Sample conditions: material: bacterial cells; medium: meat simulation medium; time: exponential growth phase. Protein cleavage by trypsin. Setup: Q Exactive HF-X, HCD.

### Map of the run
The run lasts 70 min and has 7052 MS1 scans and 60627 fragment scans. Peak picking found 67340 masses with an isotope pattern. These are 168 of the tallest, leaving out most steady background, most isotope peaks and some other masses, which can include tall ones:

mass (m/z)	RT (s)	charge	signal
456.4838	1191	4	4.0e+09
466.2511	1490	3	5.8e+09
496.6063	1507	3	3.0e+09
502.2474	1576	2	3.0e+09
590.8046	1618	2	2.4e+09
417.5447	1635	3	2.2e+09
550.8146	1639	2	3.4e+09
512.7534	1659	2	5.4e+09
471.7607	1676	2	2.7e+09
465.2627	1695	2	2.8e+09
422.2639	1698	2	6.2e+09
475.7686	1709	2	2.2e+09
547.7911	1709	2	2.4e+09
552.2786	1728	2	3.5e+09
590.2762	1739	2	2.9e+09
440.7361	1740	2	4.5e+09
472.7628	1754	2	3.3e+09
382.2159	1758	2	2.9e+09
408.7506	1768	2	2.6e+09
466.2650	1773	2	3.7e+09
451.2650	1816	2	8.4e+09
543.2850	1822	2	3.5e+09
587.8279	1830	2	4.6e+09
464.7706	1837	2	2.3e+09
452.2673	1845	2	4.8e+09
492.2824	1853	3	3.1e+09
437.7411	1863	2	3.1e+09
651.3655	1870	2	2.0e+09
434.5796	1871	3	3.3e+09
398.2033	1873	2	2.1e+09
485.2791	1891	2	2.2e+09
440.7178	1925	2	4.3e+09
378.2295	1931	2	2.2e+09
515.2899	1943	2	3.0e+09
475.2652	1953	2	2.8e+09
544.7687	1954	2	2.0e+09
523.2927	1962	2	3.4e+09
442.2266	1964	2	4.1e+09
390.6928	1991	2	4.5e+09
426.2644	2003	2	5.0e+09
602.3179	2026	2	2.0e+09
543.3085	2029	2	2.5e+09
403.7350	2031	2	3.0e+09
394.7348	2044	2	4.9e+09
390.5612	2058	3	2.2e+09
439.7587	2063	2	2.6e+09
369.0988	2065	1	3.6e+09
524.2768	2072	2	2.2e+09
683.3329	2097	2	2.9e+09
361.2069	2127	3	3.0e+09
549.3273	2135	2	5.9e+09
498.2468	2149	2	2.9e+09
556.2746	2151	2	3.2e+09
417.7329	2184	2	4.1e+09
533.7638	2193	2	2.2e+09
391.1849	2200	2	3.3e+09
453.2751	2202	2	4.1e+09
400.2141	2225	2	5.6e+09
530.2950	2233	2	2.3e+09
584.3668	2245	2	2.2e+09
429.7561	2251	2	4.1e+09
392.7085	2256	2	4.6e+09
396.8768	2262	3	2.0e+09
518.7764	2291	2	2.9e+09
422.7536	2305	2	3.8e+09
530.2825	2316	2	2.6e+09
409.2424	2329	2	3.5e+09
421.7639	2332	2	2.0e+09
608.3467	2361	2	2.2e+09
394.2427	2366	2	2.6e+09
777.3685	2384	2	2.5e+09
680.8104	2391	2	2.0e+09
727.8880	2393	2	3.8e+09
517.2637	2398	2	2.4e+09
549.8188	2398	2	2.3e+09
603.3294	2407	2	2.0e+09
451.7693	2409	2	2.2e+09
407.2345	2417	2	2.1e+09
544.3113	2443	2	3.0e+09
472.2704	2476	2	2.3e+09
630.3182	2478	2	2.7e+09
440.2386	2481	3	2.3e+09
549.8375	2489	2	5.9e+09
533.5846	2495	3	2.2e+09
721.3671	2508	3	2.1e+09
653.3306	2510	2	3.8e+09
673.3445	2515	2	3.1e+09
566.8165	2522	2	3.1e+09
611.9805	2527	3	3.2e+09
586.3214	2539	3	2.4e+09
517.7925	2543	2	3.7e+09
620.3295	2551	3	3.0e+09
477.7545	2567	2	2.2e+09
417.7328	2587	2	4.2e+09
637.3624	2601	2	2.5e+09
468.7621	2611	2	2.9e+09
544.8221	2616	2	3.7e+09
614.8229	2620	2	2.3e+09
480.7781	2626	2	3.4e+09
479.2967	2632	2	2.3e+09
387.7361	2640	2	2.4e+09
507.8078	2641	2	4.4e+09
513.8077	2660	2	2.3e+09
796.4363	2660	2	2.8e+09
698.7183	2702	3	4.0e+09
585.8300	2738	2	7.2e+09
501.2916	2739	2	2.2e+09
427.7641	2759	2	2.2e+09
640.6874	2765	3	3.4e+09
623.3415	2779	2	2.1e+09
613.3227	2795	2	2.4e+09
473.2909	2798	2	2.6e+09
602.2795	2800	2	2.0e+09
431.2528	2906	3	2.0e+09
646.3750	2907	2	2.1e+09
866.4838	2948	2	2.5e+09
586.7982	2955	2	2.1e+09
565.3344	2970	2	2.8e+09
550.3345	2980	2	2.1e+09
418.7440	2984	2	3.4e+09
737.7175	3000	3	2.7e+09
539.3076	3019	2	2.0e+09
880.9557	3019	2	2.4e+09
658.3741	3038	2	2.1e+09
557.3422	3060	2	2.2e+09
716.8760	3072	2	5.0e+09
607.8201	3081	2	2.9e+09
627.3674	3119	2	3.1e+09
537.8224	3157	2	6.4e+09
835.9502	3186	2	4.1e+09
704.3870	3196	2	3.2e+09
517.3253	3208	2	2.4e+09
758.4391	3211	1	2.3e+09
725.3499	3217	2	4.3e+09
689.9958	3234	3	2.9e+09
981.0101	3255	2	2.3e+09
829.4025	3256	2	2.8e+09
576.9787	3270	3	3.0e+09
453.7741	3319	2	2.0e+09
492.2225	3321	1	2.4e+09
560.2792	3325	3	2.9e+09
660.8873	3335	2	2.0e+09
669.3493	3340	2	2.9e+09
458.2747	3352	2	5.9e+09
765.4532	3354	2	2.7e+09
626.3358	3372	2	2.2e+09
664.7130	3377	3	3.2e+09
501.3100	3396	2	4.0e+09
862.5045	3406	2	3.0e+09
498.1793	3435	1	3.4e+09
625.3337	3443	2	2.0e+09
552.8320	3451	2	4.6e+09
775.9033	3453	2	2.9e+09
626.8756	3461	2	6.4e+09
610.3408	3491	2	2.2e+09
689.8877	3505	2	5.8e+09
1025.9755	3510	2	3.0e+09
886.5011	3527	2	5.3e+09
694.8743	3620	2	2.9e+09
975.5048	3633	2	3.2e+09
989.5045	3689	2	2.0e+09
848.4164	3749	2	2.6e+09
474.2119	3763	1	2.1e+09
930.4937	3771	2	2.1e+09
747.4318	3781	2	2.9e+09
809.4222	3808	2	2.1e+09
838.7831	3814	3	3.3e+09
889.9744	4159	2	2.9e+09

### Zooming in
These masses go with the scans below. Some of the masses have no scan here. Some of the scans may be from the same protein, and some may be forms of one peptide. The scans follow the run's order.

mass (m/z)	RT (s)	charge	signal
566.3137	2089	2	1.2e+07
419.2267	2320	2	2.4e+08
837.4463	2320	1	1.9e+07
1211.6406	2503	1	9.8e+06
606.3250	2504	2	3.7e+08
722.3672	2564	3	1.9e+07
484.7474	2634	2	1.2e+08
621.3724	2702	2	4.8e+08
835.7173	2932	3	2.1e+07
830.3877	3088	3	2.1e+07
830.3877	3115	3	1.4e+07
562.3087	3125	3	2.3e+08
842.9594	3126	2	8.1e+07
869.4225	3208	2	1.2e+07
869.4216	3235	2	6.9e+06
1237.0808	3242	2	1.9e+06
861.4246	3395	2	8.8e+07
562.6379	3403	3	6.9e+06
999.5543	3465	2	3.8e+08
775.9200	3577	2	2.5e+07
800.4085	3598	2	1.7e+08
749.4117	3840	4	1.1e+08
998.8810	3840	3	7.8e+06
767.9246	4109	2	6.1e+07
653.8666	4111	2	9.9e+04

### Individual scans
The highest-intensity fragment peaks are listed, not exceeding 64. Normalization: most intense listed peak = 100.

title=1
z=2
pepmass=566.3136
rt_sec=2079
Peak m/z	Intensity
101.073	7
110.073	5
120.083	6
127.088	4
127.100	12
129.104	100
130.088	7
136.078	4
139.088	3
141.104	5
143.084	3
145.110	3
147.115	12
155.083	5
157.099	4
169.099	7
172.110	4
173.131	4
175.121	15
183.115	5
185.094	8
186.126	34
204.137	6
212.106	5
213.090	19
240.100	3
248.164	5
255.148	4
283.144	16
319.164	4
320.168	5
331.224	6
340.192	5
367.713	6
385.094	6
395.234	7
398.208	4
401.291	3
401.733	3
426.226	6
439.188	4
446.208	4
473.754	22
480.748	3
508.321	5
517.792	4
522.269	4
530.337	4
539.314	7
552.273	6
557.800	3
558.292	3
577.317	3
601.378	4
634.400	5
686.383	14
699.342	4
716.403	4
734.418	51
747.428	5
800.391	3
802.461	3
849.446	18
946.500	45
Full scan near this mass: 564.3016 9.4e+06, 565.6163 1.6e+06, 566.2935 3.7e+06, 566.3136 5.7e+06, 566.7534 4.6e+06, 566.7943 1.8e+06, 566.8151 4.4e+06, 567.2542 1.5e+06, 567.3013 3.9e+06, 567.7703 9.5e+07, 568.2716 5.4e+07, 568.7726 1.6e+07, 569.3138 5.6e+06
Potential peptides: {"GKPDPEIFTK": "very high, 99%"}
From: Beta-phosphoglucomutase (pgmB, A0AB35G1B1)
Annotated peaks: 120.083 (immonium F), 129.104 (y1-H2O), 130.088 (y1-NH3), 147.115 (y1), 169.099 (b2-NH3), 186.126 (b2), 248.164 (y2), 340.192 (int(PEI)), 367.713 (y6++), 395.234 (y3), 398.208 (b4), 439.188 (int(PDPE)), 473.754 (y8++), 508.321 (y4), 552.273 (int(PDPEI)), 557.800 (precursor-NH3++), 699.342 (int(PDPEIF)), 716.403 (y6-H2O), 734.418 (y6), 849.446 (y7), 946.500 (y8)

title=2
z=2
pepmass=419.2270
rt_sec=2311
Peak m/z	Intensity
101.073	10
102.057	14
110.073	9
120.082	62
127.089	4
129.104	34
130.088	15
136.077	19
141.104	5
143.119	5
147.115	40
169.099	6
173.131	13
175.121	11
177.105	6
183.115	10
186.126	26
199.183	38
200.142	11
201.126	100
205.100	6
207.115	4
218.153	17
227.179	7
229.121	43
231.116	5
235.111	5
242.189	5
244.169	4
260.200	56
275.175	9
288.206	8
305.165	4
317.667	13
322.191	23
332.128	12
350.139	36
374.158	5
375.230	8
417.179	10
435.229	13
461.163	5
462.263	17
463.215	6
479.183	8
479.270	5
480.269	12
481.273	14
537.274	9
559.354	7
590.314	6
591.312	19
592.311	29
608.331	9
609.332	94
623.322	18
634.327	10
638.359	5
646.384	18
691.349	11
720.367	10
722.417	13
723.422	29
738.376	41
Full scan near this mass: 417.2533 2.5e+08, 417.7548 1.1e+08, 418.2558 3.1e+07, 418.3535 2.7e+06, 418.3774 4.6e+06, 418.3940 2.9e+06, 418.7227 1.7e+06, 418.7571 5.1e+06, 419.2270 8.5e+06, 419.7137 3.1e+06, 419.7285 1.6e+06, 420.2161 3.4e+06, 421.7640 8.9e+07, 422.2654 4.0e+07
Potential peptides: {"VEFSDIK": "very high, 99%"}
From: Beta-phosphoglucomutase (pgmB, A0AB35G1B1)
Annotated peaks: 102.057 (immonium E), 120.082 (immonium F), 129.104 (y1-H2O), 130.088 (y1-NH3), 147.115 (y1), 201.126 (a2), 207.115 (int(FS-CO)), 229.121 (b2), 235.111 (int(FS)), 242.189 (y2-H2O), 260.200 (y2), 332.128 (int(FSD-H2O)), 350.139 (int(FSD)), 375.230 (y3), 462.263 (y4), 479.183 (int(EFSD)), 609.332 (y5), 720.367 (y6-H2O), 738.376 (y6)

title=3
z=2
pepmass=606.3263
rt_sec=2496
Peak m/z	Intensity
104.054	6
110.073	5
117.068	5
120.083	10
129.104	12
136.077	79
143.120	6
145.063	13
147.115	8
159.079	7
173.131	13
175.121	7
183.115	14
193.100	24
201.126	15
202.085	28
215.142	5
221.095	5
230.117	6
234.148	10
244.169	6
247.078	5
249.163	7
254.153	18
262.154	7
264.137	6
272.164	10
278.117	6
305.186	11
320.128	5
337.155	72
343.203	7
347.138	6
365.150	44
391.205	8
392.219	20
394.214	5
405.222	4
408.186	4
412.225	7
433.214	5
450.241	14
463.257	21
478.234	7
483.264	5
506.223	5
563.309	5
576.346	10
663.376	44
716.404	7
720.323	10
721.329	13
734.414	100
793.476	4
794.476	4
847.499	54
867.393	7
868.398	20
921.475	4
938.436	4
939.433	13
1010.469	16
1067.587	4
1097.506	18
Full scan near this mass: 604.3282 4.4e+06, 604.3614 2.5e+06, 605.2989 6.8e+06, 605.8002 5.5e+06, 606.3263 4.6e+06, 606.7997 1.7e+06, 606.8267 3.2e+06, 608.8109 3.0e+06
Potential peptides: {"SGGYIASIASASK": "very high, 99%"}
From: Beta-phosphoglucomutase (pgmB, A0AB35G1B1)
Annotated peaks: 117.068 (a2), 129.104 (y1-H2O), 136.077 (immonium Y), 145.063 (b2), 147.115 (y1), 159.079 (int(AS)), 193.100 (int(GY-CO)), 202.085 (b3), 221.095 (int(GY)), 230.117 (int(ASA)), 234.148 (y2), 278.117 (int(GGY)), 305.186 (y3), 337.155 (a4), 347.138 (b4-H2O), 365.150 (b4), 391.205 (int(GGYI)), 392.219 (y4), 405.222 (int(GYIA)), 450.241 (a5), 463.257 (y5), 478.234 (b5), 576.346 (y6), 663.376 (y7), 716.404 (y8-H2O), 734.414 (y8), 847.499 (y9), 1067.587 (y11)
Looks chimeric with: ISAAFDVDESR, 2+, precursor 605.30. Ions: 175.121 (y1), 201.126 (b2), 262.154 (y2), 272.164 (b3), 343.203 (b4), 506.223 (y4), 720.323 (y6), 867.393 (y7), 938.436 (y8)

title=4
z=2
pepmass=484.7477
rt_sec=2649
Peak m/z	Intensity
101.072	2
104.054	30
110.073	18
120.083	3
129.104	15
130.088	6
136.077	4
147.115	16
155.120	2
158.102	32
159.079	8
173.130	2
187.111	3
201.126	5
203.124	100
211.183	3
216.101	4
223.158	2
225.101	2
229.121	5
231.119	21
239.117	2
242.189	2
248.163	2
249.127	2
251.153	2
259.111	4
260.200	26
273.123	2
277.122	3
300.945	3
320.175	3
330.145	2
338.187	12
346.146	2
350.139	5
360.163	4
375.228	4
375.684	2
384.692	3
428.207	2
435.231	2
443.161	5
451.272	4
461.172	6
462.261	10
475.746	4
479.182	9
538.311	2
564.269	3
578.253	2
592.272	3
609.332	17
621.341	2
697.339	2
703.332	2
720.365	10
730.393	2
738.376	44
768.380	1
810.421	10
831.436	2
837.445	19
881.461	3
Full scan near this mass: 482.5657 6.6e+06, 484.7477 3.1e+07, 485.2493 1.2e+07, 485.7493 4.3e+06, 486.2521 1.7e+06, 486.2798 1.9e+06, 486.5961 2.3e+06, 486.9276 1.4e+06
Against scan 2, this peptide measures about 131.04 Da heavier. The peaks in common include scan 2's y1, y2, y3, y4, y5 and y6. Shifted by that mass: that scan's b2 to 360.163 (b3 here).
Potential peptides: {"MVEFSDIK": "very high, 99%"}
From: Beta-phosphoglucomutase (pgmB, A0AB35G1B1)
Annotated peaks: 104.054 (immonium M), 120.083 (immonium F), 129.104 (y1-H2O), 130.088 (y1-NH3), 147.115 (y1), 201.126 (int(VE-CO)), 203.124 (a2), 229.121 (int(VE)), 231.119 (b2), 242.189 (y2-H2O), 249.127 (int(EF-CO)), 259.111 (int(EF-H2O)), 260.200 (y2), 277.122 (int(EF)), 350.139 (int(FSD)), 360.163 (b3), 375.228 (y3), 462.261 (y4), 475.746 (precursor-H2O++), 479.182 (int(EFSD)), 609.332 (y5), 720.365 (y6-H2O), 738.376 (y6), 837.445 (y7)

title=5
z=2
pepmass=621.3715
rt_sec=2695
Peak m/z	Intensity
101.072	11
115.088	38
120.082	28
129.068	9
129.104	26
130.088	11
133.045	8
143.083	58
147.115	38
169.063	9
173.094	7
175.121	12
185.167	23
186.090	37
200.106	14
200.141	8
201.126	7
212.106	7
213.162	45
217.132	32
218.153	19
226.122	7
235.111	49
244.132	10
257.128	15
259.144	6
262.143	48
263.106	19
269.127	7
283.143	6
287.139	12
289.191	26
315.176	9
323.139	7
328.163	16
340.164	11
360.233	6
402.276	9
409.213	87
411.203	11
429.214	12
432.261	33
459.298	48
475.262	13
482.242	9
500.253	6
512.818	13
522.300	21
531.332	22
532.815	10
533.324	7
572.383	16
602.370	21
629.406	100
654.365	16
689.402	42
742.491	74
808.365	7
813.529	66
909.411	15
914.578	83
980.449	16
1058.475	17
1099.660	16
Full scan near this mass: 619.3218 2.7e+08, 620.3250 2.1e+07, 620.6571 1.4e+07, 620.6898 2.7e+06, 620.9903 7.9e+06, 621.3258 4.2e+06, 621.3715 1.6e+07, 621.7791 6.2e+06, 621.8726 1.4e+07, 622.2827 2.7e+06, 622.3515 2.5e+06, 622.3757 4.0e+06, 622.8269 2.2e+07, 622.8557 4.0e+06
Potential peptides: {"AAGQTALGIGLAAK": "very high, 99%"}
From: Beta-phosphoglucomutase (pgmB, A0AB35G1B1)
Annotated peaks: 101.072 (immonium Q), 115.088 (a2), 129.068 (int(AG)), 129.104 (y1-H2O), 130.088 (y1-NH3), 143.083 (b2), 147.115 (y1), 173.094 (int(TA)), 186.090 (int(GQ)), 200.106 (b3), 200.141 (y2-H2O), 201.126 (y2-NH3), 218.153 (y2), 257.128 (int(AGQ)), 269.127 (int(GQT-H2O)), 287.139 (int(GQT)), 289.191 (y3), 328.163 (b4), 402.276 (y4), 411.203 (b5-H2O), 429.214 (b5), 459.298 (y5), 482.242 (b6-H2O), 500.253 (b6), 512.818 (y11-H2O++), 572.383 (y6), 629.406 (y7), 742.491 (y8), 813.529 (y9), 914.578 (y10), 1099.660 (y12)

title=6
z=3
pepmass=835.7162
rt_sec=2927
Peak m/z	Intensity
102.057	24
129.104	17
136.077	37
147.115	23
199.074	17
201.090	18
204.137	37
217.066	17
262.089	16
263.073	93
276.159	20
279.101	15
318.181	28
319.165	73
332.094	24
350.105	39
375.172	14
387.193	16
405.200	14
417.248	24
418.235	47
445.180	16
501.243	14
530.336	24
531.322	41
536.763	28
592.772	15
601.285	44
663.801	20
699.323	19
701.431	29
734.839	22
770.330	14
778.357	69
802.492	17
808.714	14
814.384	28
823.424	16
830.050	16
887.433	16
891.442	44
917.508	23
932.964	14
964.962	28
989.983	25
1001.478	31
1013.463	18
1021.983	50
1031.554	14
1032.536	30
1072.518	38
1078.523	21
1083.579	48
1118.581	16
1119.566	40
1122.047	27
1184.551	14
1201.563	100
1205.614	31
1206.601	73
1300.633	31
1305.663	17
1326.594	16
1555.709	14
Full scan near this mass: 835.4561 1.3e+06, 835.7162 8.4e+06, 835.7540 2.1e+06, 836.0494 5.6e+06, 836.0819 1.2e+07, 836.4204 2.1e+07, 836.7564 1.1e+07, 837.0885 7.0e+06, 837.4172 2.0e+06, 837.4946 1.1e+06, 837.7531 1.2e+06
Potential peptides: {"M[Oxidation]DSLNM[Oxidation]ILSAAGQQDKYSDEEK": "very high, 99%"}
From: Beta-phosphoglucomutase (pgmB, A0AB35G1B1)
Annotated peaks: 102.057 (immonium E), 129.104 (y1-H2O), 136.077 (immonium Y), 147.115 (y1), 199.074 (b2-CH4SO), 263.073 (b2), 276.159 (y2), 332.094 (b3-H2O), 350.105 (b3), 375.172 (int(LNM[Oxidation])), 387.193 (y3-H2O), 405.200 (y3), 445.180 (b4-H2O), 663.801 (y11++), 699.323 (y12++), 734.839 (y13++), 770.330 (y6), 778.357 (y14++), 814.384 (precursor-CH4SO+++), 830.050 (precursor-NH3+++), 891.442 (y16++), 932.964 (y17-CH4SO++), 964.962 (y17++), 989.983 (y18-CH4SO++), 1013.463 (y18-NH3++), 1021.983 (y18++), 1078.523 (y19++), 1122.047 (y20++), 1300.633 (b13-CH4SO), 1326.594 (y11), 1555.709 (y14)

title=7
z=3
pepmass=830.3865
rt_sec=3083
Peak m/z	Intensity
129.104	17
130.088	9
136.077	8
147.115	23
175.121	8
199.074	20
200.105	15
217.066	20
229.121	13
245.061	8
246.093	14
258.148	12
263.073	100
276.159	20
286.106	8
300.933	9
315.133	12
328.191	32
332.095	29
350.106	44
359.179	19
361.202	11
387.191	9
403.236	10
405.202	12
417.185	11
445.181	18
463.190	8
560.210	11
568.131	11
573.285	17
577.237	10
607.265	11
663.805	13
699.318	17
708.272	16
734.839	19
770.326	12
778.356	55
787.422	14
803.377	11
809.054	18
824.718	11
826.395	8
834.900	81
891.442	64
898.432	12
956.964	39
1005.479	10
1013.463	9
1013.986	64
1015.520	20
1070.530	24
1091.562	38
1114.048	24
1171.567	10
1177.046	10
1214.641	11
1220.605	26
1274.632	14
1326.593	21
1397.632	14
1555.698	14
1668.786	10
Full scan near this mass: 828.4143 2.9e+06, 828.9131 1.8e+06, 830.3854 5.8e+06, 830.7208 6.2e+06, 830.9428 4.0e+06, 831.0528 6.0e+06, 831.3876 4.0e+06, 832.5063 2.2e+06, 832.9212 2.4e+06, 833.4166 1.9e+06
Compared with scan 6, this peptide measures about 15.99 Da lighter. Shared peaks include scan 6's y6, y11, y11++, y12++, y13++, y14, y14++ and y16++. Moved by the same mass, divided by the ion's charge: that scan's y17++ to 956.964, y18++ to 1013.986, y19++ to 1070.530, y20++ to 1114.048.
Potential peptides: {"M[Oxidation]DSLNMILSAAGQQDKYSDEEK": "very high, 99%"}
From: Beta-phosphoglucomutase (pgmB, A0AB35G1B1)
Annotated peaks: 129.104 (y1-H2O), 130.088 (y1-NH3), 136.077 (immonium Y), 147.115 (y1), 199.074 (b2-CH4SO), 200.105 (int(AAG)), 245.061 (b2-H2O), 246.093 (int(NM)), 258.148 (y2-H2O), 263.073 (b2), 276.159 (y2), 286.106 (b3-CH4SO), 332.095 (b3-H2O), 350.106 (b3), 359.179 (int(LNM)), 387.191 (y3-H2O), 405.202 (y3), 445.181 (b4-H2O), 463.190 (b4), 560.210 (b5-NH3), 577.237 (b5), 607.265 (y5), 663.805 (y11++), 699.318 (y12++), 708.272 (b6), 734.839 (y13++), 770.326 (y6), 778.356 (y14++), 809.054 (precursor-CH4SO+++), 824.718 (precursor-NH3+++), 826.395 (y15-NH3++), 834.900 (y15++), 891.442 (y16++), 898.432 (y7), 956.964 (y17++), 1005.479 (y18-NH3++), 1013.463 (y8), 1013.986 (y18++), 1070.530 (y19++), 1114.048 (y20++), 1171.567 (y21++), 1326.593 (y11), 1397.632 (y12), 1555.698 (y14), 1668.786 (y15)

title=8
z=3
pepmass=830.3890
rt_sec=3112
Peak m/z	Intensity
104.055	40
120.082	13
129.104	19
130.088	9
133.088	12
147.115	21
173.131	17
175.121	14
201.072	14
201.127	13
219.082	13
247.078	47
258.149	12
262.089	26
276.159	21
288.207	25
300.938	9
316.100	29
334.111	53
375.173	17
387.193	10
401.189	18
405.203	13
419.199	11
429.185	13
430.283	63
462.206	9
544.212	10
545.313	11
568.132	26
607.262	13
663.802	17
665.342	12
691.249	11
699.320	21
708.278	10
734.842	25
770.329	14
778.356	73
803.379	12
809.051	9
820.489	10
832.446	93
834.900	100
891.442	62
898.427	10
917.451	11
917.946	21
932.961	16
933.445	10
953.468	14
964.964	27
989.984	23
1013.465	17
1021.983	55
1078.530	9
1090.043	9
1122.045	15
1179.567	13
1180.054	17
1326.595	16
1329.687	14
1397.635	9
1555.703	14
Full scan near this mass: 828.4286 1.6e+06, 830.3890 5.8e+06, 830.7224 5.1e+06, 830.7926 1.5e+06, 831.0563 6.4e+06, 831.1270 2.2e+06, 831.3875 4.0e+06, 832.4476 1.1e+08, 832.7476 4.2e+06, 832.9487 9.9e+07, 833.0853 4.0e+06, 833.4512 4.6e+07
Same precursor as scan 7 and at about the same time. A modification may sit on another residue here, which would move the fragments between the two sites. Shared peaks include scan 7's y11++, y12, y12++, y13++, y14, y14++, y15++ and y16++.
Potential peptides: {"MDSLNM[Oxidation]ILSAAGQQDKYSDEEK": "very high, 99%"}
From: Beta-phosphoglucomutase (pgmB, A0AB35G1B1)
Annotated peaks: 104.055 (immonium M), 129.104 (y1-H2O), 130.088 (y1-NH3), 147.115 (y1), 173.131 (int(SL-CO)), 201.127 (int(SL)), 219.082 (a2), 247.078 (b2), 258.149 (y2-H2O), 262.089 (int(NM[Oxidation])), 276.159 (y2), 316.100 (b3-H2O), 334.111 (b3), 375.173 (int(LNM[Oxidation])), 387.193 (y3-H2O), 405.203 (y3), 429.185 (b4-H2O), 462.206 (int(SLNM[Oxidation])), 544.212 (b5-NH3), 607.262 (y5), 663.802 (y11++), 691.249 (b6-NH3), 699.320 (y12++), 708.278 (b6), 734.842 (y13++), 770.329 (y6), 778.356 (y14++), 809.051 (precursor-CH4SO+++), 834.900 (y15++), 891.442 (y16++), 898.427 (y7), 932.961 (y17-CH4SO++), 964.964 (y17++), 989.984 (y18-CH4SO++), 1013.465 (y18-NH3++), 1021.983 (y18++), 1078.530 (y19++), 1090.043 (y20-CH4SO++), 1122.045 (y20++), 1179.567 (y21++), 1326.595 (y11), 1397.635 (y12), 1555.703 (y14)

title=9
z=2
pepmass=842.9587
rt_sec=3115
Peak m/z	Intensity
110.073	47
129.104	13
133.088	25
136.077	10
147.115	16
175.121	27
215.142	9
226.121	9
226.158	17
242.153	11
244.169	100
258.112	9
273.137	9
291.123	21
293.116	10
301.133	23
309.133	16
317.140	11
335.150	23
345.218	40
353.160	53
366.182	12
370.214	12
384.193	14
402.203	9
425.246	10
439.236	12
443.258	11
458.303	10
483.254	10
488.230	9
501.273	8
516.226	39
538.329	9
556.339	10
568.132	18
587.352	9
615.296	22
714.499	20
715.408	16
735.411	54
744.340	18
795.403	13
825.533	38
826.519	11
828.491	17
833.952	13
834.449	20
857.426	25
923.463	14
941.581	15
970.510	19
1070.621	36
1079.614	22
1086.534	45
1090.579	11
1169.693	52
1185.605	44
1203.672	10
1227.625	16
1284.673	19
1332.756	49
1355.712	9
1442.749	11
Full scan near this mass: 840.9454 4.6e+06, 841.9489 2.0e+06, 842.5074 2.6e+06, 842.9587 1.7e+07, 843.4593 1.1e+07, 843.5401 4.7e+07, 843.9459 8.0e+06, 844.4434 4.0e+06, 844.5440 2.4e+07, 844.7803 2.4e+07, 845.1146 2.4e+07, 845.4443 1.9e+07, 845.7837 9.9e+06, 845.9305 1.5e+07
Potential peptides: {"NTHYVELIQEITPK": "very high, 99%"}
From: Beta-phosphoglucomutase (pgmB, A0AB35G1B1)
Annotated peaks: 110.073 (immonium H), 129.104 (y1-H2O), 136.077 (immonium Y), 147.115 (y1), 215.142 (int(IT)), 226.158 (y2-H2O), 242.153 (int(IQ)), 244.169 (y2), 258.112 (int(QE)), 273.137 (int(HY-CO)), 301.133 (int(HY)), 335.150 (b3-H2O), 345.218 (y3), 353.160 (b3), 458.303 (y4), 488.230 (a4), 516.226 (b4), 587.352 (y5), 615.296 (b5), 715.408 (y6), 735.411 (y12++), 744.340 (b6), 828.491 (y7), 833.952 (precursor-H2O++), 834.449 (precursor-NH3++), 857.426 (b7), 941.581 (y8), 970.510 (b8), 1070.621 (y9), 1169.693 (y10), 1227.625 (b10), 1332.756 (y11)
Looks chimeric with: GSVSAVVYQQLDYTR, 2+, precursor 843.44. Ions: 175.121 (y1), 402.203 (b5), 439.236 (y3), 501.273 (b6), 923.463 (y7), 1086.534 (y8), 1185.605 (y9), 1284.673 (y10), 1355.712 (y11), 1442.749 (y12)

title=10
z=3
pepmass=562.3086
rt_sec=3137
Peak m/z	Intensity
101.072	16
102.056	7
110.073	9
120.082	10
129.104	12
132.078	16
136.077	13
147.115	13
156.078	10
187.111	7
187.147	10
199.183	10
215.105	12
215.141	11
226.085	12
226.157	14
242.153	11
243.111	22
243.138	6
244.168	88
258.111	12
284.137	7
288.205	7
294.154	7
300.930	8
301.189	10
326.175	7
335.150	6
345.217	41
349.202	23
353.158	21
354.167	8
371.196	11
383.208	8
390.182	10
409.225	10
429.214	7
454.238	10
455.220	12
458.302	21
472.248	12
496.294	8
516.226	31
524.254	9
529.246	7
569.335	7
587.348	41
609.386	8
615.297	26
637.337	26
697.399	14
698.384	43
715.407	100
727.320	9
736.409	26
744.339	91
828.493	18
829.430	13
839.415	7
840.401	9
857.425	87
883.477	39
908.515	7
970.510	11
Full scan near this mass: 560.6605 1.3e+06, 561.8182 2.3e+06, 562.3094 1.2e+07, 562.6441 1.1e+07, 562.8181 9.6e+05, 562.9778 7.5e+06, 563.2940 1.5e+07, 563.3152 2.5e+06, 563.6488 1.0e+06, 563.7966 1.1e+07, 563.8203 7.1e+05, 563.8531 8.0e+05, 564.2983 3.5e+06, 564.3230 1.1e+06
The same neutral mass as scan 9, at another charge and at about the same time. Shared peaks include that scan's b8, y1, y2, y3, y4, y5, y6 and y7.
Potential peptides: {"NTHYVELIQEITPK": "very high, 99%"}
From: Beta-phosphoglucomutase (pgmB, A0AB35G1B1)
Annotated peaks: 101.072 (immonium Q), 102.056 (immonium E), 110.073 (immonium H), 129.104 (y1-H2O), 136.077 (immonium Y), 147.115 (y1), 187.147 (int(IT-CO)), 215.141 (int(IT)), 226.157 (y2-H2O), 242.153 (int(IQ)), 243.138 (int(EL)), 244.168 (y2), 258.111 (int(QE)), 335.150 (b3-H2O), 345.217 (y3), 349.202 (y6-H2O++), 353.158 (b3), 371.196 (int(IQE)), 429.214 (b7++), 458.302 (y4), 472.248 (int(QEIT)), 516.226 (b4), 529.246 (int(HYVE)), 569.335 (y5-H2O), 587.348 (y5), 615.297 (b5), 697.399 (y6-H2O), 698.384 (y6-NH3), 715.407 (y6), 727.320 (b6-NH3), 744.339 (b6), 828.493 (y7), 829.430 (a7), 839.415 (b7-H2O), 840.401 (b7-NH3), 857.425 (b7), 970.510 (b8)
Looks chimeric with: NQFVLDFSR, 2+, precursor 563.30. Ions: 243.111 (b2), 390.182 (b3), 409.225 (y3), 524.254 (y4), 637.337 (y5), 736.409 (y6), 883.477 (y7)

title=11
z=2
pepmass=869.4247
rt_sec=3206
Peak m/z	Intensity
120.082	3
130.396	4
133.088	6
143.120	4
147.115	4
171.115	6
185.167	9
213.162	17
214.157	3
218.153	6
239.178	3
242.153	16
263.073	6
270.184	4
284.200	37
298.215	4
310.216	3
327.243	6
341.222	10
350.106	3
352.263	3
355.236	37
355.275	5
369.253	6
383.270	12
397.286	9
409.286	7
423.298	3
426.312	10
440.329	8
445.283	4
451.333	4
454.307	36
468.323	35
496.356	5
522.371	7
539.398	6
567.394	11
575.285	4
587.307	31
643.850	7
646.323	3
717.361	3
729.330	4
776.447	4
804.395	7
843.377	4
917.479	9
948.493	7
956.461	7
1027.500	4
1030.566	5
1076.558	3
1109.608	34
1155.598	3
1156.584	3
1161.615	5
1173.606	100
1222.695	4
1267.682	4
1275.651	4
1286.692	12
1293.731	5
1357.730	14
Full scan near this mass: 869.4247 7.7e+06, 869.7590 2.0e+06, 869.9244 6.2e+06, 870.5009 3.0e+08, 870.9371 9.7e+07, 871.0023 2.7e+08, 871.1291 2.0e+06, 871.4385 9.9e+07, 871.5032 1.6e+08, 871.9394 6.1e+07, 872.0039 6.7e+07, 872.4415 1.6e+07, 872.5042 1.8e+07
Compared with scan 7, this peptide measures about 751.30 Da lighter. Recurring here: that scan's b2, b3 and y1. Moved by the same mass: that scan's y11 to 575.285 (y5 here), y12 to 646.323 (y6 here), y14 to 804.395 (y8 here), y15 to 917.479 (y9 here).
Potential peptides: {"M[Oxidation]DSLNMILSAAGQQDK": "high, 90%"}
From: Beta-phosphoglucomutase (pgmB, A0AB35G1B1)
Annotated peaks: 147.115 (y1), 263.073 (b2), 350.106 (b3), 575.285 (y5), 646.323 (y6), 717.361 (y7), 804.395 (y8), 917.479 (y9), 1030.566 (y10), 1156.584 (b12-CH4SO), 1161.615 (y11), 1275.651 (y12)

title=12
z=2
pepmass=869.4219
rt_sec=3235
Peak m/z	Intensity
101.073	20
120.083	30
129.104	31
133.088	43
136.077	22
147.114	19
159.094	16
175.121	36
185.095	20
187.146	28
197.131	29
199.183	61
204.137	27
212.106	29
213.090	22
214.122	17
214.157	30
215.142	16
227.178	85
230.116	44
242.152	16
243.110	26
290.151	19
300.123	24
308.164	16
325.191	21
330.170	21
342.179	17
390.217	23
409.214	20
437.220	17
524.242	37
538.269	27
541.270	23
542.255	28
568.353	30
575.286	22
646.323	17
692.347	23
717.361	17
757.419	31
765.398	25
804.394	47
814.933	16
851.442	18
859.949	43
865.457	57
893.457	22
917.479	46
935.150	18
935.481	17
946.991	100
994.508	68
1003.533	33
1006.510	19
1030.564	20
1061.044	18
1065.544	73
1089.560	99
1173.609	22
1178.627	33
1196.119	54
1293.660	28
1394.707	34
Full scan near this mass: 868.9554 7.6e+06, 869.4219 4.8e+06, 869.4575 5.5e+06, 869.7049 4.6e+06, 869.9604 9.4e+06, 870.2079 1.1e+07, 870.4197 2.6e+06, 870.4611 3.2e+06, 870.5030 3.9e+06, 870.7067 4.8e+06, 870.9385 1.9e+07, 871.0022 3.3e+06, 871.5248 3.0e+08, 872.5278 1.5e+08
Same precursor as scan 11 and at about the same time. A modification may sit on another residue here, which would move the fragments between the two sites. Shared peaks include scan 11's y1, y5, y6, y7, y8, y9 and y10.
Potential peptides: {"MDSLNM[Oxidation]ILSAAGQQDK": "high, 85%", "M[Oxidation]DSLNMILSAAGQQDK": "very low, 5%"}
Positional isomers that this scan does not fully resolve.
From: Beta-phosphoglucomutase (pgmB, A0AB35G1B1)
Annotated peaks under the best match: 101.073 (immonium Q), 129.104 (y1-H2O), 147.114 (y1), 575.286 (y5), 646.323 (y6), 717.361 (y7), 804.394 (y8), 917.479 (y9), 1030.564 (y10)
Looks chimeric with: QTLTDLATQNLTFDR, 2+, precursor 868.96. Ions: 175.121 (y1), 230.116 (b2), 290.151 (y2), 437.220 (y3), 538.269 (y4), 765.398 (y6), 893.457 (y7), 994.508 (y8), 1065.544 (y9), 1178.627 (y10), 1293.660 (y11), 1394.707 (y12)

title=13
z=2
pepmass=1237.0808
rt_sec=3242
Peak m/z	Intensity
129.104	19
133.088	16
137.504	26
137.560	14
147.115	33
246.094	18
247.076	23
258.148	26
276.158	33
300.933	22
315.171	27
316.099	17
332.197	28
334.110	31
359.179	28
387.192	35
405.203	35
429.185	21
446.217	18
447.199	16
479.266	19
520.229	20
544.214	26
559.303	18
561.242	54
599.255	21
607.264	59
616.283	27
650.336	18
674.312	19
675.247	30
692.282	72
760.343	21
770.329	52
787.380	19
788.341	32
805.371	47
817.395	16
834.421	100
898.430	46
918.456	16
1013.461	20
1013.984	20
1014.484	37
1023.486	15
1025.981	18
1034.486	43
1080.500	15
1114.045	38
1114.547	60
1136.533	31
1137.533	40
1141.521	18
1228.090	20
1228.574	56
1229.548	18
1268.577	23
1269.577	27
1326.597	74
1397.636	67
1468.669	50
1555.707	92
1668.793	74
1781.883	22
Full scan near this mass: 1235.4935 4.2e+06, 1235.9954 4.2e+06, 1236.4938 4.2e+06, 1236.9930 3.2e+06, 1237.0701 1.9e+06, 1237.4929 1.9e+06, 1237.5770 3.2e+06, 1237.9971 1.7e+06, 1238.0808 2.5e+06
Relative to scan 7, the neutral mass is about 15.99 Da lighter. The peaks in common include scan 7's y7, y8, y11, y12, y14, y15, y18++ and y20++. Moved by the same mass: that scan's b2 to 247.076, b3 to 334.110, b4 to 447.199, b5 to 561.242, b6 to 692.282.
Potential peptides: {"MDSLNMILSAAGQQDKYSDEEK": "very high, 99%"}
From: Beta-phosphoglucomutase (pgmB, A0AB35G1B1)
Annotated peaks: 129.104 (y1-H2O), 147.115 (y1), 246.094 (int(NM)), 247.076 (b2), 258.148 (y2-H2O), 276.158 (y2), 315.171 (int(SLN)), 316.099 (b3-H2O), 334.110 (b3), 359.179 (int(LNM)), 387.192 (y3-H2O), 405.203 (y3), 429.185 (b4-H2O), 447.199 (b4), 520.229 (y4), 544.214 (b5-NH3), 561.242 (b5), 607.264 (y5), 692.282 (b6), 770.329 (y6), 788.341 (b7-NH3), 805.371 (b7), 898.430 (y7), 918.456 (b8), 1013.461 (y8), 1013.984 (y18++), 1014.484 (y18++ isotope), 1025.981 (b19-H2O++), 1114.045 (y20++), 1114.547 (y20++ isotope), 1141.521 (y9), 1228.574 (precursor-NH3++), 1269.577 (y10), 1326.597 (y11), 1397.636 (y12), 1468.669 (y13), 1555.707 (y14), 1668.793 (y15), 1781.883 (y16)
Looks chimeric with: MMGGSGMDMSSMMGGGMPSGNFGQK, 2+, precursor 1235.49. Ions: 332.197 (y3), 479.266 (y4), 650.336 (y6), 834.421 (y8), 1136.533 (y12)

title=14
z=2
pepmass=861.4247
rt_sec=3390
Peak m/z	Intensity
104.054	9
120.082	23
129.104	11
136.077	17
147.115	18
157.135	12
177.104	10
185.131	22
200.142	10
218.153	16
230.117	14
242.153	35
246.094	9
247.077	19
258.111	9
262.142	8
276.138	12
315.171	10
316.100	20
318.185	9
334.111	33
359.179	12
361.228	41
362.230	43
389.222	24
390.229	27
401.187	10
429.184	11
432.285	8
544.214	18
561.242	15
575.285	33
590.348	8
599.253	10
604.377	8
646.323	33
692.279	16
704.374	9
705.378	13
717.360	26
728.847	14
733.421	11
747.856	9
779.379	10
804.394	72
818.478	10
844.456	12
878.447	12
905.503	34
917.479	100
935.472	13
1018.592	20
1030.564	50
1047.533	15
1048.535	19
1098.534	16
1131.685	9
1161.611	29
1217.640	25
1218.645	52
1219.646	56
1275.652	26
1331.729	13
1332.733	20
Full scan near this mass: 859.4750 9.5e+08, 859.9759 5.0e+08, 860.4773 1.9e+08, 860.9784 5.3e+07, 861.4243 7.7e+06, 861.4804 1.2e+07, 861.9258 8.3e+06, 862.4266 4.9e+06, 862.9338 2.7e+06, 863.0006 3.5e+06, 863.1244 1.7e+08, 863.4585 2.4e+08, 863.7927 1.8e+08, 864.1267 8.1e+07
Compared with scan 12, the neutral mass is about 15.99 Da lighter. Shared peaks include scan 12's y1, y5, y6, y7, y8, y9 and y10.
Potential peptides: {"MDSLNMILSAAGQQDK": "very high, 99%"}
From: Beta-phosphoglucomutase (pgmB, A0AB35G1B1)
Annotated peaks: 104.054 (immonium M), 129.104 (y1-H2O), 147.115 (y1), 230.117 (int(SAA)), 246.094 (int(NM)), 247.077 (b2), 262.142 (y2), 315.171 (int(SLN)), 316.100 (b3-H2O), 334.111 (b3), 359.179 (int(LNM)), 429.184 (b4-H2O), 544.214 (b5-NH3), 561.242 (b5), 575.285 (y5), 646.323 (y6), 692.279 (b6), 717.360 (y7), 804.394 (y8), 917.479 (y9), 1030.564 (y10), 1161.611 (y11), 1275.652 (y12)

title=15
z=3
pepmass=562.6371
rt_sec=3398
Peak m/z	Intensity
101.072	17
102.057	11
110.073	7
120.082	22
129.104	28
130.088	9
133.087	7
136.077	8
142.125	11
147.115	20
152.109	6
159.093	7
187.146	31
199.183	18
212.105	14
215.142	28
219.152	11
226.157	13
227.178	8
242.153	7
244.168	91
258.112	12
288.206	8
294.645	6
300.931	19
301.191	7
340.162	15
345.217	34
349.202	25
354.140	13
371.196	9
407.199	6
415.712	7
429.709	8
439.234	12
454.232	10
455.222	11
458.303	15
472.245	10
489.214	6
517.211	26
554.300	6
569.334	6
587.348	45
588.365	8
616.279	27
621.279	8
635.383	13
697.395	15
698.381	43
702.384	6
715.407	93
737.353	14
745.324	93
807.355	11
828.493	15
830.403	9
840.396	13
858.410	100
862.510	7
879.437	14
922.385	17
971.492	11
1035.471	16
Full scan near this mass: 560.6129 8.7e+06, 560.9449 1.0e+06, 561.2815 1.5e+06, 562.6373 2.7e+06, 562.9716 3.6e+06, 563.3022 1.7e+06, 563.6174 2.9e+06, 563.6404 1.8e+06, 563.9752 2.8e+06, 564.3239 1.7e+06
Against scan 10, this peptide measures about 0.99 Da heavier. The peaks in common include scan 10's y1, y2, y3, y4, y5, y6 and y7. Moved by the same mass, divided by the ion's charge: that scan's b4 to 517.211, b5 to 616.279, b6 to 745.324, b7 to 858.410, b7++ to 429.709.
Potential peptides: {"N[Deamidated]THYVELIQEITPK": "very high, 98%"}
From: Beta-phosphoglucomutase (pgmB, A0AB35G1B1)
Annotated peaks: 101.072 (immonium Q), 102.057 (immonium E), 110.073 (immonium H), 129.104 (y1-H2O), 130.088 (y1-NH3), 136.077 (immonium Y), 147.115 (y1), 187.146 (int(IT-CO)), 199.183 (int(LI-CO)), 215.142 (int(IT)), 226.157 (y2-H2O), 227.178 (int(LI)), 242.153 (int(IQ)), 244.168 (y2), 258.112 (int(QE)), 345.217 (y3), 349.202 (y6-H2O++), 371.196 (int(IQE)), 429.709 (b7++), 458.303 (y4), 472.245 (int(QEIT)), 489.214 (a4), 517.211 (b4), 569.334 (y5-H2O), 587.348 (y5), 616.279 (b5), 697.395 (y6-H2O), 698.381 (y6-NH3), 715.407 (y6), 745.324 (b6), 828.493 (y7), 840.396 (b7-H2O), 858.410 (b7), 971.492 (b8)

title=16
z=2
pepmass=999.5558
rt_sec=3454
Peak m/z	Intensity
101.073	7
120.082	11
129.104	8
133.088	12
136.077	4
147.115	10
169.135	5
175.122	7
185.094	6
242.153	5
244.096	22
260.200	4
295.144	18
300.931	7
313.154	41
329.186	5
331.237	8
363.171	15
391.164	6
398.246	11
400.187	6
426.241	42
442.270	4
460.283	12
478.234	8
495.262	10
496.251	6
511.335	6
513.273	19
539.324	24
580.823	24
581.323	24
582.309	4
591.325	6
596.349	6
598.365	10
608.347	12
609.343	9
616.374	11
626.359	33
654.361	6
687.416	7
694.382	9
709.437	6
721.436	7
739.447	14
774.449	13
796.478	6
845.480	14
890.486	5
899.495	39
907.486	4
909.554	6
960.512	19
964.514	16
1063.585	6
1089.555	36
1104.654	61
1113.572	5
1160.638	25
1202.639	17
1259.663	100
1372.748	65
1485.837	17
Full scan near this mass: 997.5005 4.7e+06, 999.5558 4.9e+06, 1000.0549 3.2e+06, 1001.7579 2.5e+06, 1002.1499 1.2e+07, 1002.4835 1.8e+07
Potential peptides: {"LSPSQIIGLEDASAGVEAIK": "very high, 99%"}
From: Beta-phosphoglucomutase (pgmB, A0AB35G1B1)
Annotated peaks: 101.073 (immonium Q), 129.104 (y1-H2O), 147.115 (y1), 185.094 (int(SP)), 242.153 (int(QI)), 260.200 (y2), 295.144 (int(PSQ-H2O)), 313.154 (int(PSQ)), 329.186 (int(SQI)), 331.237 (y3), 400.187 (int(SPSQ)), 426.241 (int(PSQI)), 442.270 (y4-H2O), 460.283 (y4), 495.262 (b5-H2O), 496.251 (b5-NH3), 513.273 (b5), 539.324 (int(PSQII)), 596.349 (int(PSQIIG)), 598.365 (y6-H2O), 608.347 (b6-H2O), 616.374 (y6), 626.359 (b6), 687.416 (y7), 721.436 (b7-H2O), 739.447 (b7), 774.449 (y8), 845.480 (y9), 890.486 (y18-H2O++), 899.495 (y18++), 909.554 (b9), 960.512 (y10), 1089.555 (y11), 1202.639 (y12), 1259.663 (y13), 1372.748 (y14), 1485.837 (y15)

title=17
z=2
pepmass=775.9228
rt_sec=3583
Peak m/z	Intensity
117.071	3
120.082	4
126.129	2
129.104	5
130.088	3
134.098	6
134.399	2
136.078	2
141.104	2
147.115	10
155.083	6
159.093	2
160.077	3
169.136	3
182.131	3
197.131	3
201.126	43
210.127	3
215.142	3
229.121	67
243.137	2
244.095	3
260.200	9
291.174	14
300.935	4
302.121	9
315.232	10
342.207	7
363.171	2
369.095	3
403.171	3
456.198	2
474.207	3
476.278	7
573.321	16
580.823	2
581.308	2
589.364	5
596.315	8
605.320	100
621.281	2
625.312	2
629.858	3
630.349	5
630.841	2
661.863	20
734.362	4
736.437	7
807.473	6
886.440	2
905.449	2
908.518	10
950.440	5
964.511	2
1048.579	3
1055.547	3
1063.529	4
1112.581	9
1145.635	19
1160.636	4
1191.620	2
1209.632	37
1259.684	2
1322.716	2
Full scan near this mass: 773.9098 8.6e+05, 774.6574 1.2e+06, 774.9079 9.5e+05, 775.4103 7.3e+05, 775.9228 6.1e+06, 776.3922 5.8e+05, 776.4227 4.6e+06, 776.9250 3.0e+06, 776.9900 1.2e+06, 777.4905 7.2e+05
Potential peptides: {"DILPGM[Oxidation]TAFLSEIK": "very high, 99%"}
From: Beta-phosphoglucomutase (pgmB, A0AB35G1B1)
Annotated peaks: 120.082 (immonium F), 129.104 (y1-H2O), 130.088 (y1-NH3), 147.115 (y1), 155.083 (int(PG)), 201.126 (a2), 215.142 (int(EI-CO)), 229.121 (b2), 243.137 (int(EI)), 260.200 (y2), 302.121 (int(PGM[Oxidation])), 342.207 (b3), 403.171 (int(PGM[Oxidation]T)), 474.207 (int(PGM[Oxidation]TA)), 476.278 (y4), 573.321 (y11-CH4SO++), 589.364 (y5), 596.315 (y11-H2O++), 605.320 (y11++), 621.281 (int(PGM[Oxidation]TAF)), 625.312 (b6-H2O), 661.863 (y12++), 736.437 (y6), 807.473 (y7), 908.518 (y8), 1048.579 (y10-CH4SO), 1055.547 (y9), 1112.581 (y10), 1145.635 (y11-CH4SO), 1191.620 (y11-H2O), 1209.632 (y11), 1322.716 (y12)

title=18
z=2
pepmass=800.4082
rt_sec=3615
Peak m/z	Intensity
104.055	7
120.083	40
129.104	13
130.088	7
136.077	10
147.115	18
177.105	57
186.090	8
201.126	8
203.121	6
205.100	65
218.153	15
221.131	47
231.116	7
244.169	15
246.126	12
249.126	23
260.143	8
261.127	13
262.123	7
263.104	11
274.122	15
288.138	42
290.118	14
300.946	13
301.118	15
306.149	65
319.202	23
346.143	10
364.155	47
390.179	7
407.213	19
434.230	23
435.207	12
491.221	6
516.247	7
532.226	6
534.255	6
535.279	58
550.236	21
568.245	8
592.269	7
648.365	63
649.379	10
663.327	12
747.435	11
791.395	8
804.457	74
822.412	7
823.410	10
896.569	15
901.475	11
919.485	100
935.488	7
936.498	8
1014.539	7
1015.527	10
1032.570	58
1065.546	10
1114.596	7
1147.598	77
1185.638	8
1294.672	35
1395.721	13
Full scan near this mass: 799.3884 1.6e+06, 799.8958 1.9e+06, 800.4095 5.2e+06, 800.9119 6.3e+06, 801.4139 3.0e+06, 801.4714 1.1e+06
Potential peptides: {"GFTFDLDGVITDTAK": "very high, 99%"}
From: Beta-phosphoglucomutase (pgmB, A0AB35G1B1)
Annotated peaks: 120.083 (immonium F), 129.104 (y1-H2O), 130.088 (y1-NH3), 147.115 (y1), 177.105 (a2), 201.126 (y2-NH3), 205.100 (b2), 218.153 (y2), 221.131 (int(FT-CO)), 231.116 (int(FT-H2O)), 249.126 (int(FT)), 263.104 (int(FD)), 288.138 (b3-H2O), 306.149 (b3), 319.202 (y3), 346.143 (int(TFD-H2O)), 364.155 (int(TFD)), 434.230 (y4), 435.207 (b4-H2O), 491.221 (int(FDLD)), 535.279 (y5), 550.236 (b5-H2O), 568.245 (b5), 648.365 (y6), 663.327 (b6-H2O), 747.435 (y7), 804.457 (y8), 901.475 (y9-H2O), 919.485 (y9), 1032.570 (y10), 1065.546 (b10), 1147.598 (y11), 1294.672 (y12), 1395.721 (y13)

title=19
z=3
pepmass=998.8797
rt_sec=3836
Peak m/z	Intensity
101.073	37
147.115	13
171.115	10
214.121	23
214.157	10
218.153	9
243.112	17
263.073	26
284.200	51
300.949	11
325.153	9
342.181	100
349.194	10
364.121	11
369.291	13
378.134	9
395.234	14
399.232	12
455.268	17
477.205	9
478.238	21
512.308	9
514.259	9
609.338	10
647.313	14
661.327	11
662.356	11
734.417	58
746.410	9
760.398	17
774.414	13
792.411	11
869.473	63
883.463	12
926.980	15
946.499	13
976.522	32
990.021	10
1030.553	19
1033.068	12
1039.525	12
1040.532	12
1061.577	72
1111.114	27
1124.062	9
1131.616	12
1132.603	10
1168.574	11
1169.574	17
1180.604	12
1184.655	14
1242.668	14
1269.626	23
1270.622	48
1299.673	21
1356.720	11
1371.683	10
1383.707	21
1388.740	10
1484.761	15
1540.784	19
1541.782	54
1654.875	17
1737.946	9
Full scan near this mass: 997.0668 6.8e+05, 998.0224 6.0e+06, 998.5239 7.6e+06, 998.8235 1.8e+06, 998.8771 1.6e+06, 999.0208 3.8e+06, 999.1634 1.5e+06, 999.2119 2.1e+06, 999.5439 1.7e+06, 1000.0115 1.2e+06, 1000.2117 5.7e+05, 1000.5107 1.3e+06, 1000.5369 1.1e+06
Relative to scan 1, this peptide measures about 1863.00 Da heavier. Shared peaks include scan 1's y1, y3, y6 and y8.
Potential peptides: {"LGIIDDFVGIVDPATLSHGKPDPEIFTK": "very high, 99%"}
From: Beta-phosphoglucomutase (pgmB, A0AB35G1B1)
Annotated peaks: 147.115 (y1), 171.115 (b2), 284.200 (b3), 378.134 (int(DDF)), 395.234 (y3), 399.232 (int(GIID)), 477.205 (int(DDFV)), 609.338 (b6-H2O), 734.417 (y6), 774.414 (b7), 869.473 (y16++), 926.980 (y17++), 946.499 (y8), 976.522 (y18++), 1033.068 (y19++), 1061.577 (y20++), 1111.114 (y21++), 1131.616 (y10), 1184.655 (y22++), 1299.673 (y24++), 1737.946 (y16)
Looks chimeric with: VNQIGTLTETFEAIEMAK, 2+, precursor 998.03. Ions: 214.121 (b2), 218.153 (y2), 342.181 (b3), 349.194 (y3), 455.268 (b4), 478.238 (y4), 1039.525 (y9), 1168.574 (y10), 1269.626 (y11), 1540.784 (y14)

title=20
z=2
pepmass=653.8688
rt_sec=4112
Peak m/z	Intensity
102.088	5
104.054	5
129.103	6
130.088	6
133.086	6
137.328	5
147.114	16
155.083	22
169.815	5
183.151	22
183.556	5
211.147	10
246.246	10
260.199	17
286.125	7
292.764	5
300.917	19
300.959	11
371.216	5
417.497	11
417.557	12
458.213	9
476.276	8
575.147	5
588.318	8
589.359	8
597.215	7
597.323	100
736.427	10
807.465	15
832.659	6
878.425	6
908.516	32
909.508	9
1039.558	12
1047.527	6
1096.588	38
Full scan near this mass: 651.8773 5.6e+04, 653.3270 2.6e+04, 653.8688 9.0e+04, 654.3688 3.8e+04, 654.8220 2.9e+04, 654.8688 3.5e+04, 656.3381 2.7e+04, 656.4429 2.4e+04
Against scan 17, this peptide measures about 244.11 Da lighter. Recurring here: scan 17's y1, y2, y4, y5, y6, y7 and y8.
Potential peptides: {"LPGMTAFLSEIK": "very high, 99%"}
From: Beta-phosphoglucomutase (pgmB, A0AB35G1B1)
Annotated peaks: 104.054 (immonium M), 129.103 (y1-H2O), 130.088 (y1-NH3), 147.114 (y1), 155.083 (int(PG)), 183.151 (a2), 211.147 (b2), 260.199 (y2), 286.125 (int(PGM)), 458.213 (int(PGMTA)), 476.276 (y4), 588.318 (y11-H2O++), 589.359 (y5), 597.323 (y11++), 736.427 (y6), 807.465 (y7), 908.516 (y8), 1039.558 (y9), 1047.527 (b10), 1096.588 (y10)

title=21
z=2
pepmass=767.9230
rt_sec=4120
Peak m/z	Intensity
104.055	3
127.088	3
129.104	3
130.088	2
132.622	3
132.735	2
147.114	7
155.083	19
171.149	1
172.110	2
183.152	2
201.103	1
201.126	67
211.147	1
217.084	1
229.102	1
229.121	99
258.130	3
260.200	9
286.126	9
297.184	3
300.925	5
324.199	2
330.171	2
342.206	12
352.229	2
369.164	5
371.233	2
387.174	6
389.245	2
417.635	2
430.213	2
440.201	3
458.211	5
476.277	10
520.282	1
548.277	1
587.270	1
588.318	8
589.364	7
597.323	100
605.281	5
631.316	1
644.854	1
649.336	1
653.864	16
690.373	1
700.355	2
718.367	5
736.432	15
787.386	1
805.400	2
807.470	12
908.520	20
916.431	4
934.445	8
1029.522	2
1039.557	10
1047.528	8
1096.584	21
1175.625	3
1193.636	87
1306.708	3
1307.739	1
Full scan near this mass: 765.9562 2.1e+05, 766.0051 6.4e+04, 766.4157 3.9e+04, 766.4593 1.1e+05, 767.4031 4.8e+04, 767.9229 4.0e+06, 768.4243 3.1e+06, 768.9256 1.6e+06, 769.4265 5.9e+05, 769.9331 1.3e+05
Relative to scan 17, this peptide measures about 16.00 Da lighter. The peaks in common include that scan's b3, y1, y2, y4, y5, y6, y7 and y8. Shifted by that mass, divided by the ion's charge: that scan's y9 to 1039.557, y10 to 1096.584, y11 to 1193.636, y11++ to 597.323, y12++ to 653.864.
Potential peptides: {"DILPGMTAFLSEIK": "very high, 99%"}
From: Beta-phosphoglucomutase (pgmB, A0AB35G1B1)
Annotated peaks: 104.055 (immonium M), 127.088 (int(PG-CO)), 129.104 (y1-H2O), 130.088 (y1-NH3), 147.114 (y1), 155.083 (int(PG)), 183.152 (int(LP-CO)), 201.126 (a2), 211.147 (int(LP)), 217.084 (int(SE)), 229.121 (b2), 260.200 (y2), 286.126 (int(PGM)), 324.199 (b3-H2O), 330.171 (int(LSE)), 342.206 (b3), 371.233 (y3-H2O), 387.174 (int(PGMT)), 389.245 (y3), 458.211 (int(PGMTA)), 476.277 (y4), 520.282 (y9++), 588.318 (y11-H2O++), 589.364 (y5), 597.323 (y11++), 605.281 (int(PGMTAF)), 644.854 (y12-H2O++), 653.864 (y12++), 736.432 (y6), 807.470 (y7), 908.520 (y8), 1039.557 (y9), 1096.584 (y10), 1175.625 (y11-H2O), 1193.636 (y11)

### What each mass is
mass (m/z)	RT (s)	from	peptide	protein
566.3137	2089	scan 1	GKPDPEIFTK	pgmB
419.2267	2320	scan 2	VEFSDIK	pgmB
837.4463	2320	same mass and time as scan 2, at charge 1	VEFSDIK	pgmB
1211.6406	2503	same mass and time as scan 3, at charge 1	SGGYIASIASASK	pgmB
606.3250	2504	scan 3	SGGYIASIASASK	pgmB
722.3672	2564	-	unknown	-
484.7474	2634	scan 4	MVEFSDIK	pgmB
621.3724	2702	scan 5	AAGQTALGIGLAAK	pgmB
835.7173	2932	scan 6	M[Oxidation]DSLNM[Oxidation]ILSAAGQQDKYSDEEK	pgmB
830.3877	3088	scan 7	M[Oxidation]DSLNMILSAAGQQDKYSDEEK	pgmB
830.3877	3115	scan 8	MDSLNM[Oxidation]ILSAAGQQDKYSDEEK	pgmB
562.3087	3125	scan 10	NTHYVELIQEITPK	pgmB
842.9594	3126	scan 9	NTHYVELIQEITPK	pgmB
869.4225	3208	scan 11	M[Oxidation]DSLNMILSAAGQQDK	pgmB
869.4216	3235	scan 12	MDSLNM[Oxidation]ILSAAGQQDK (site uncertain)	pgmB
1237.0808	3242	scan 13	MDSLNMILSAAGQQDKYSDEEK	pgmB
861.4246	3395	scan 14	MDSLNMILSAAGQQDK	pgmB
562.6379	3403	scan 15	N[Deamidated]THYVELIQEITPK	pgmB
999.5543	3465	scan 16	LSPSQIIGLEDASAGVEAIK	pgmB
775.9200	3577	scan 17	DILPGM[Oxidation]TAFLSEIK	pgmB
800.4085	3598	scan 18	GFTFDLDGVITDTAK	pgmB
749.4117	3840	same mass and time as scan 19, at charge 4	LGIIDDFVGIVDPATLSHGKPDPEIFTK	pgmB
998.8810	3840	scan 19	LGIIDDFVGIVDPATLSHGKPDPEIFTK	pgmB
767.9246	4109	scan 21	DILPGMTAFLSEIK	pgmB
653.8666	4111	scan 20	LPGMTAFLSEIK	pgmB

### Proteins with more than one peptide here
- Scans 1, 2, 3, 4, 5, 6, 7, 8, 9, 10, 11, 12, 13, 14, 15, 16, 17, 18, 19, 20 and 21: 13 peptides of Beta-phosphoglucomutase (pgmB, A0AB35G1B1). These scans cover residues 1-23, 54-75, 83-123, 132-159 and 166-199 of its 226 residues.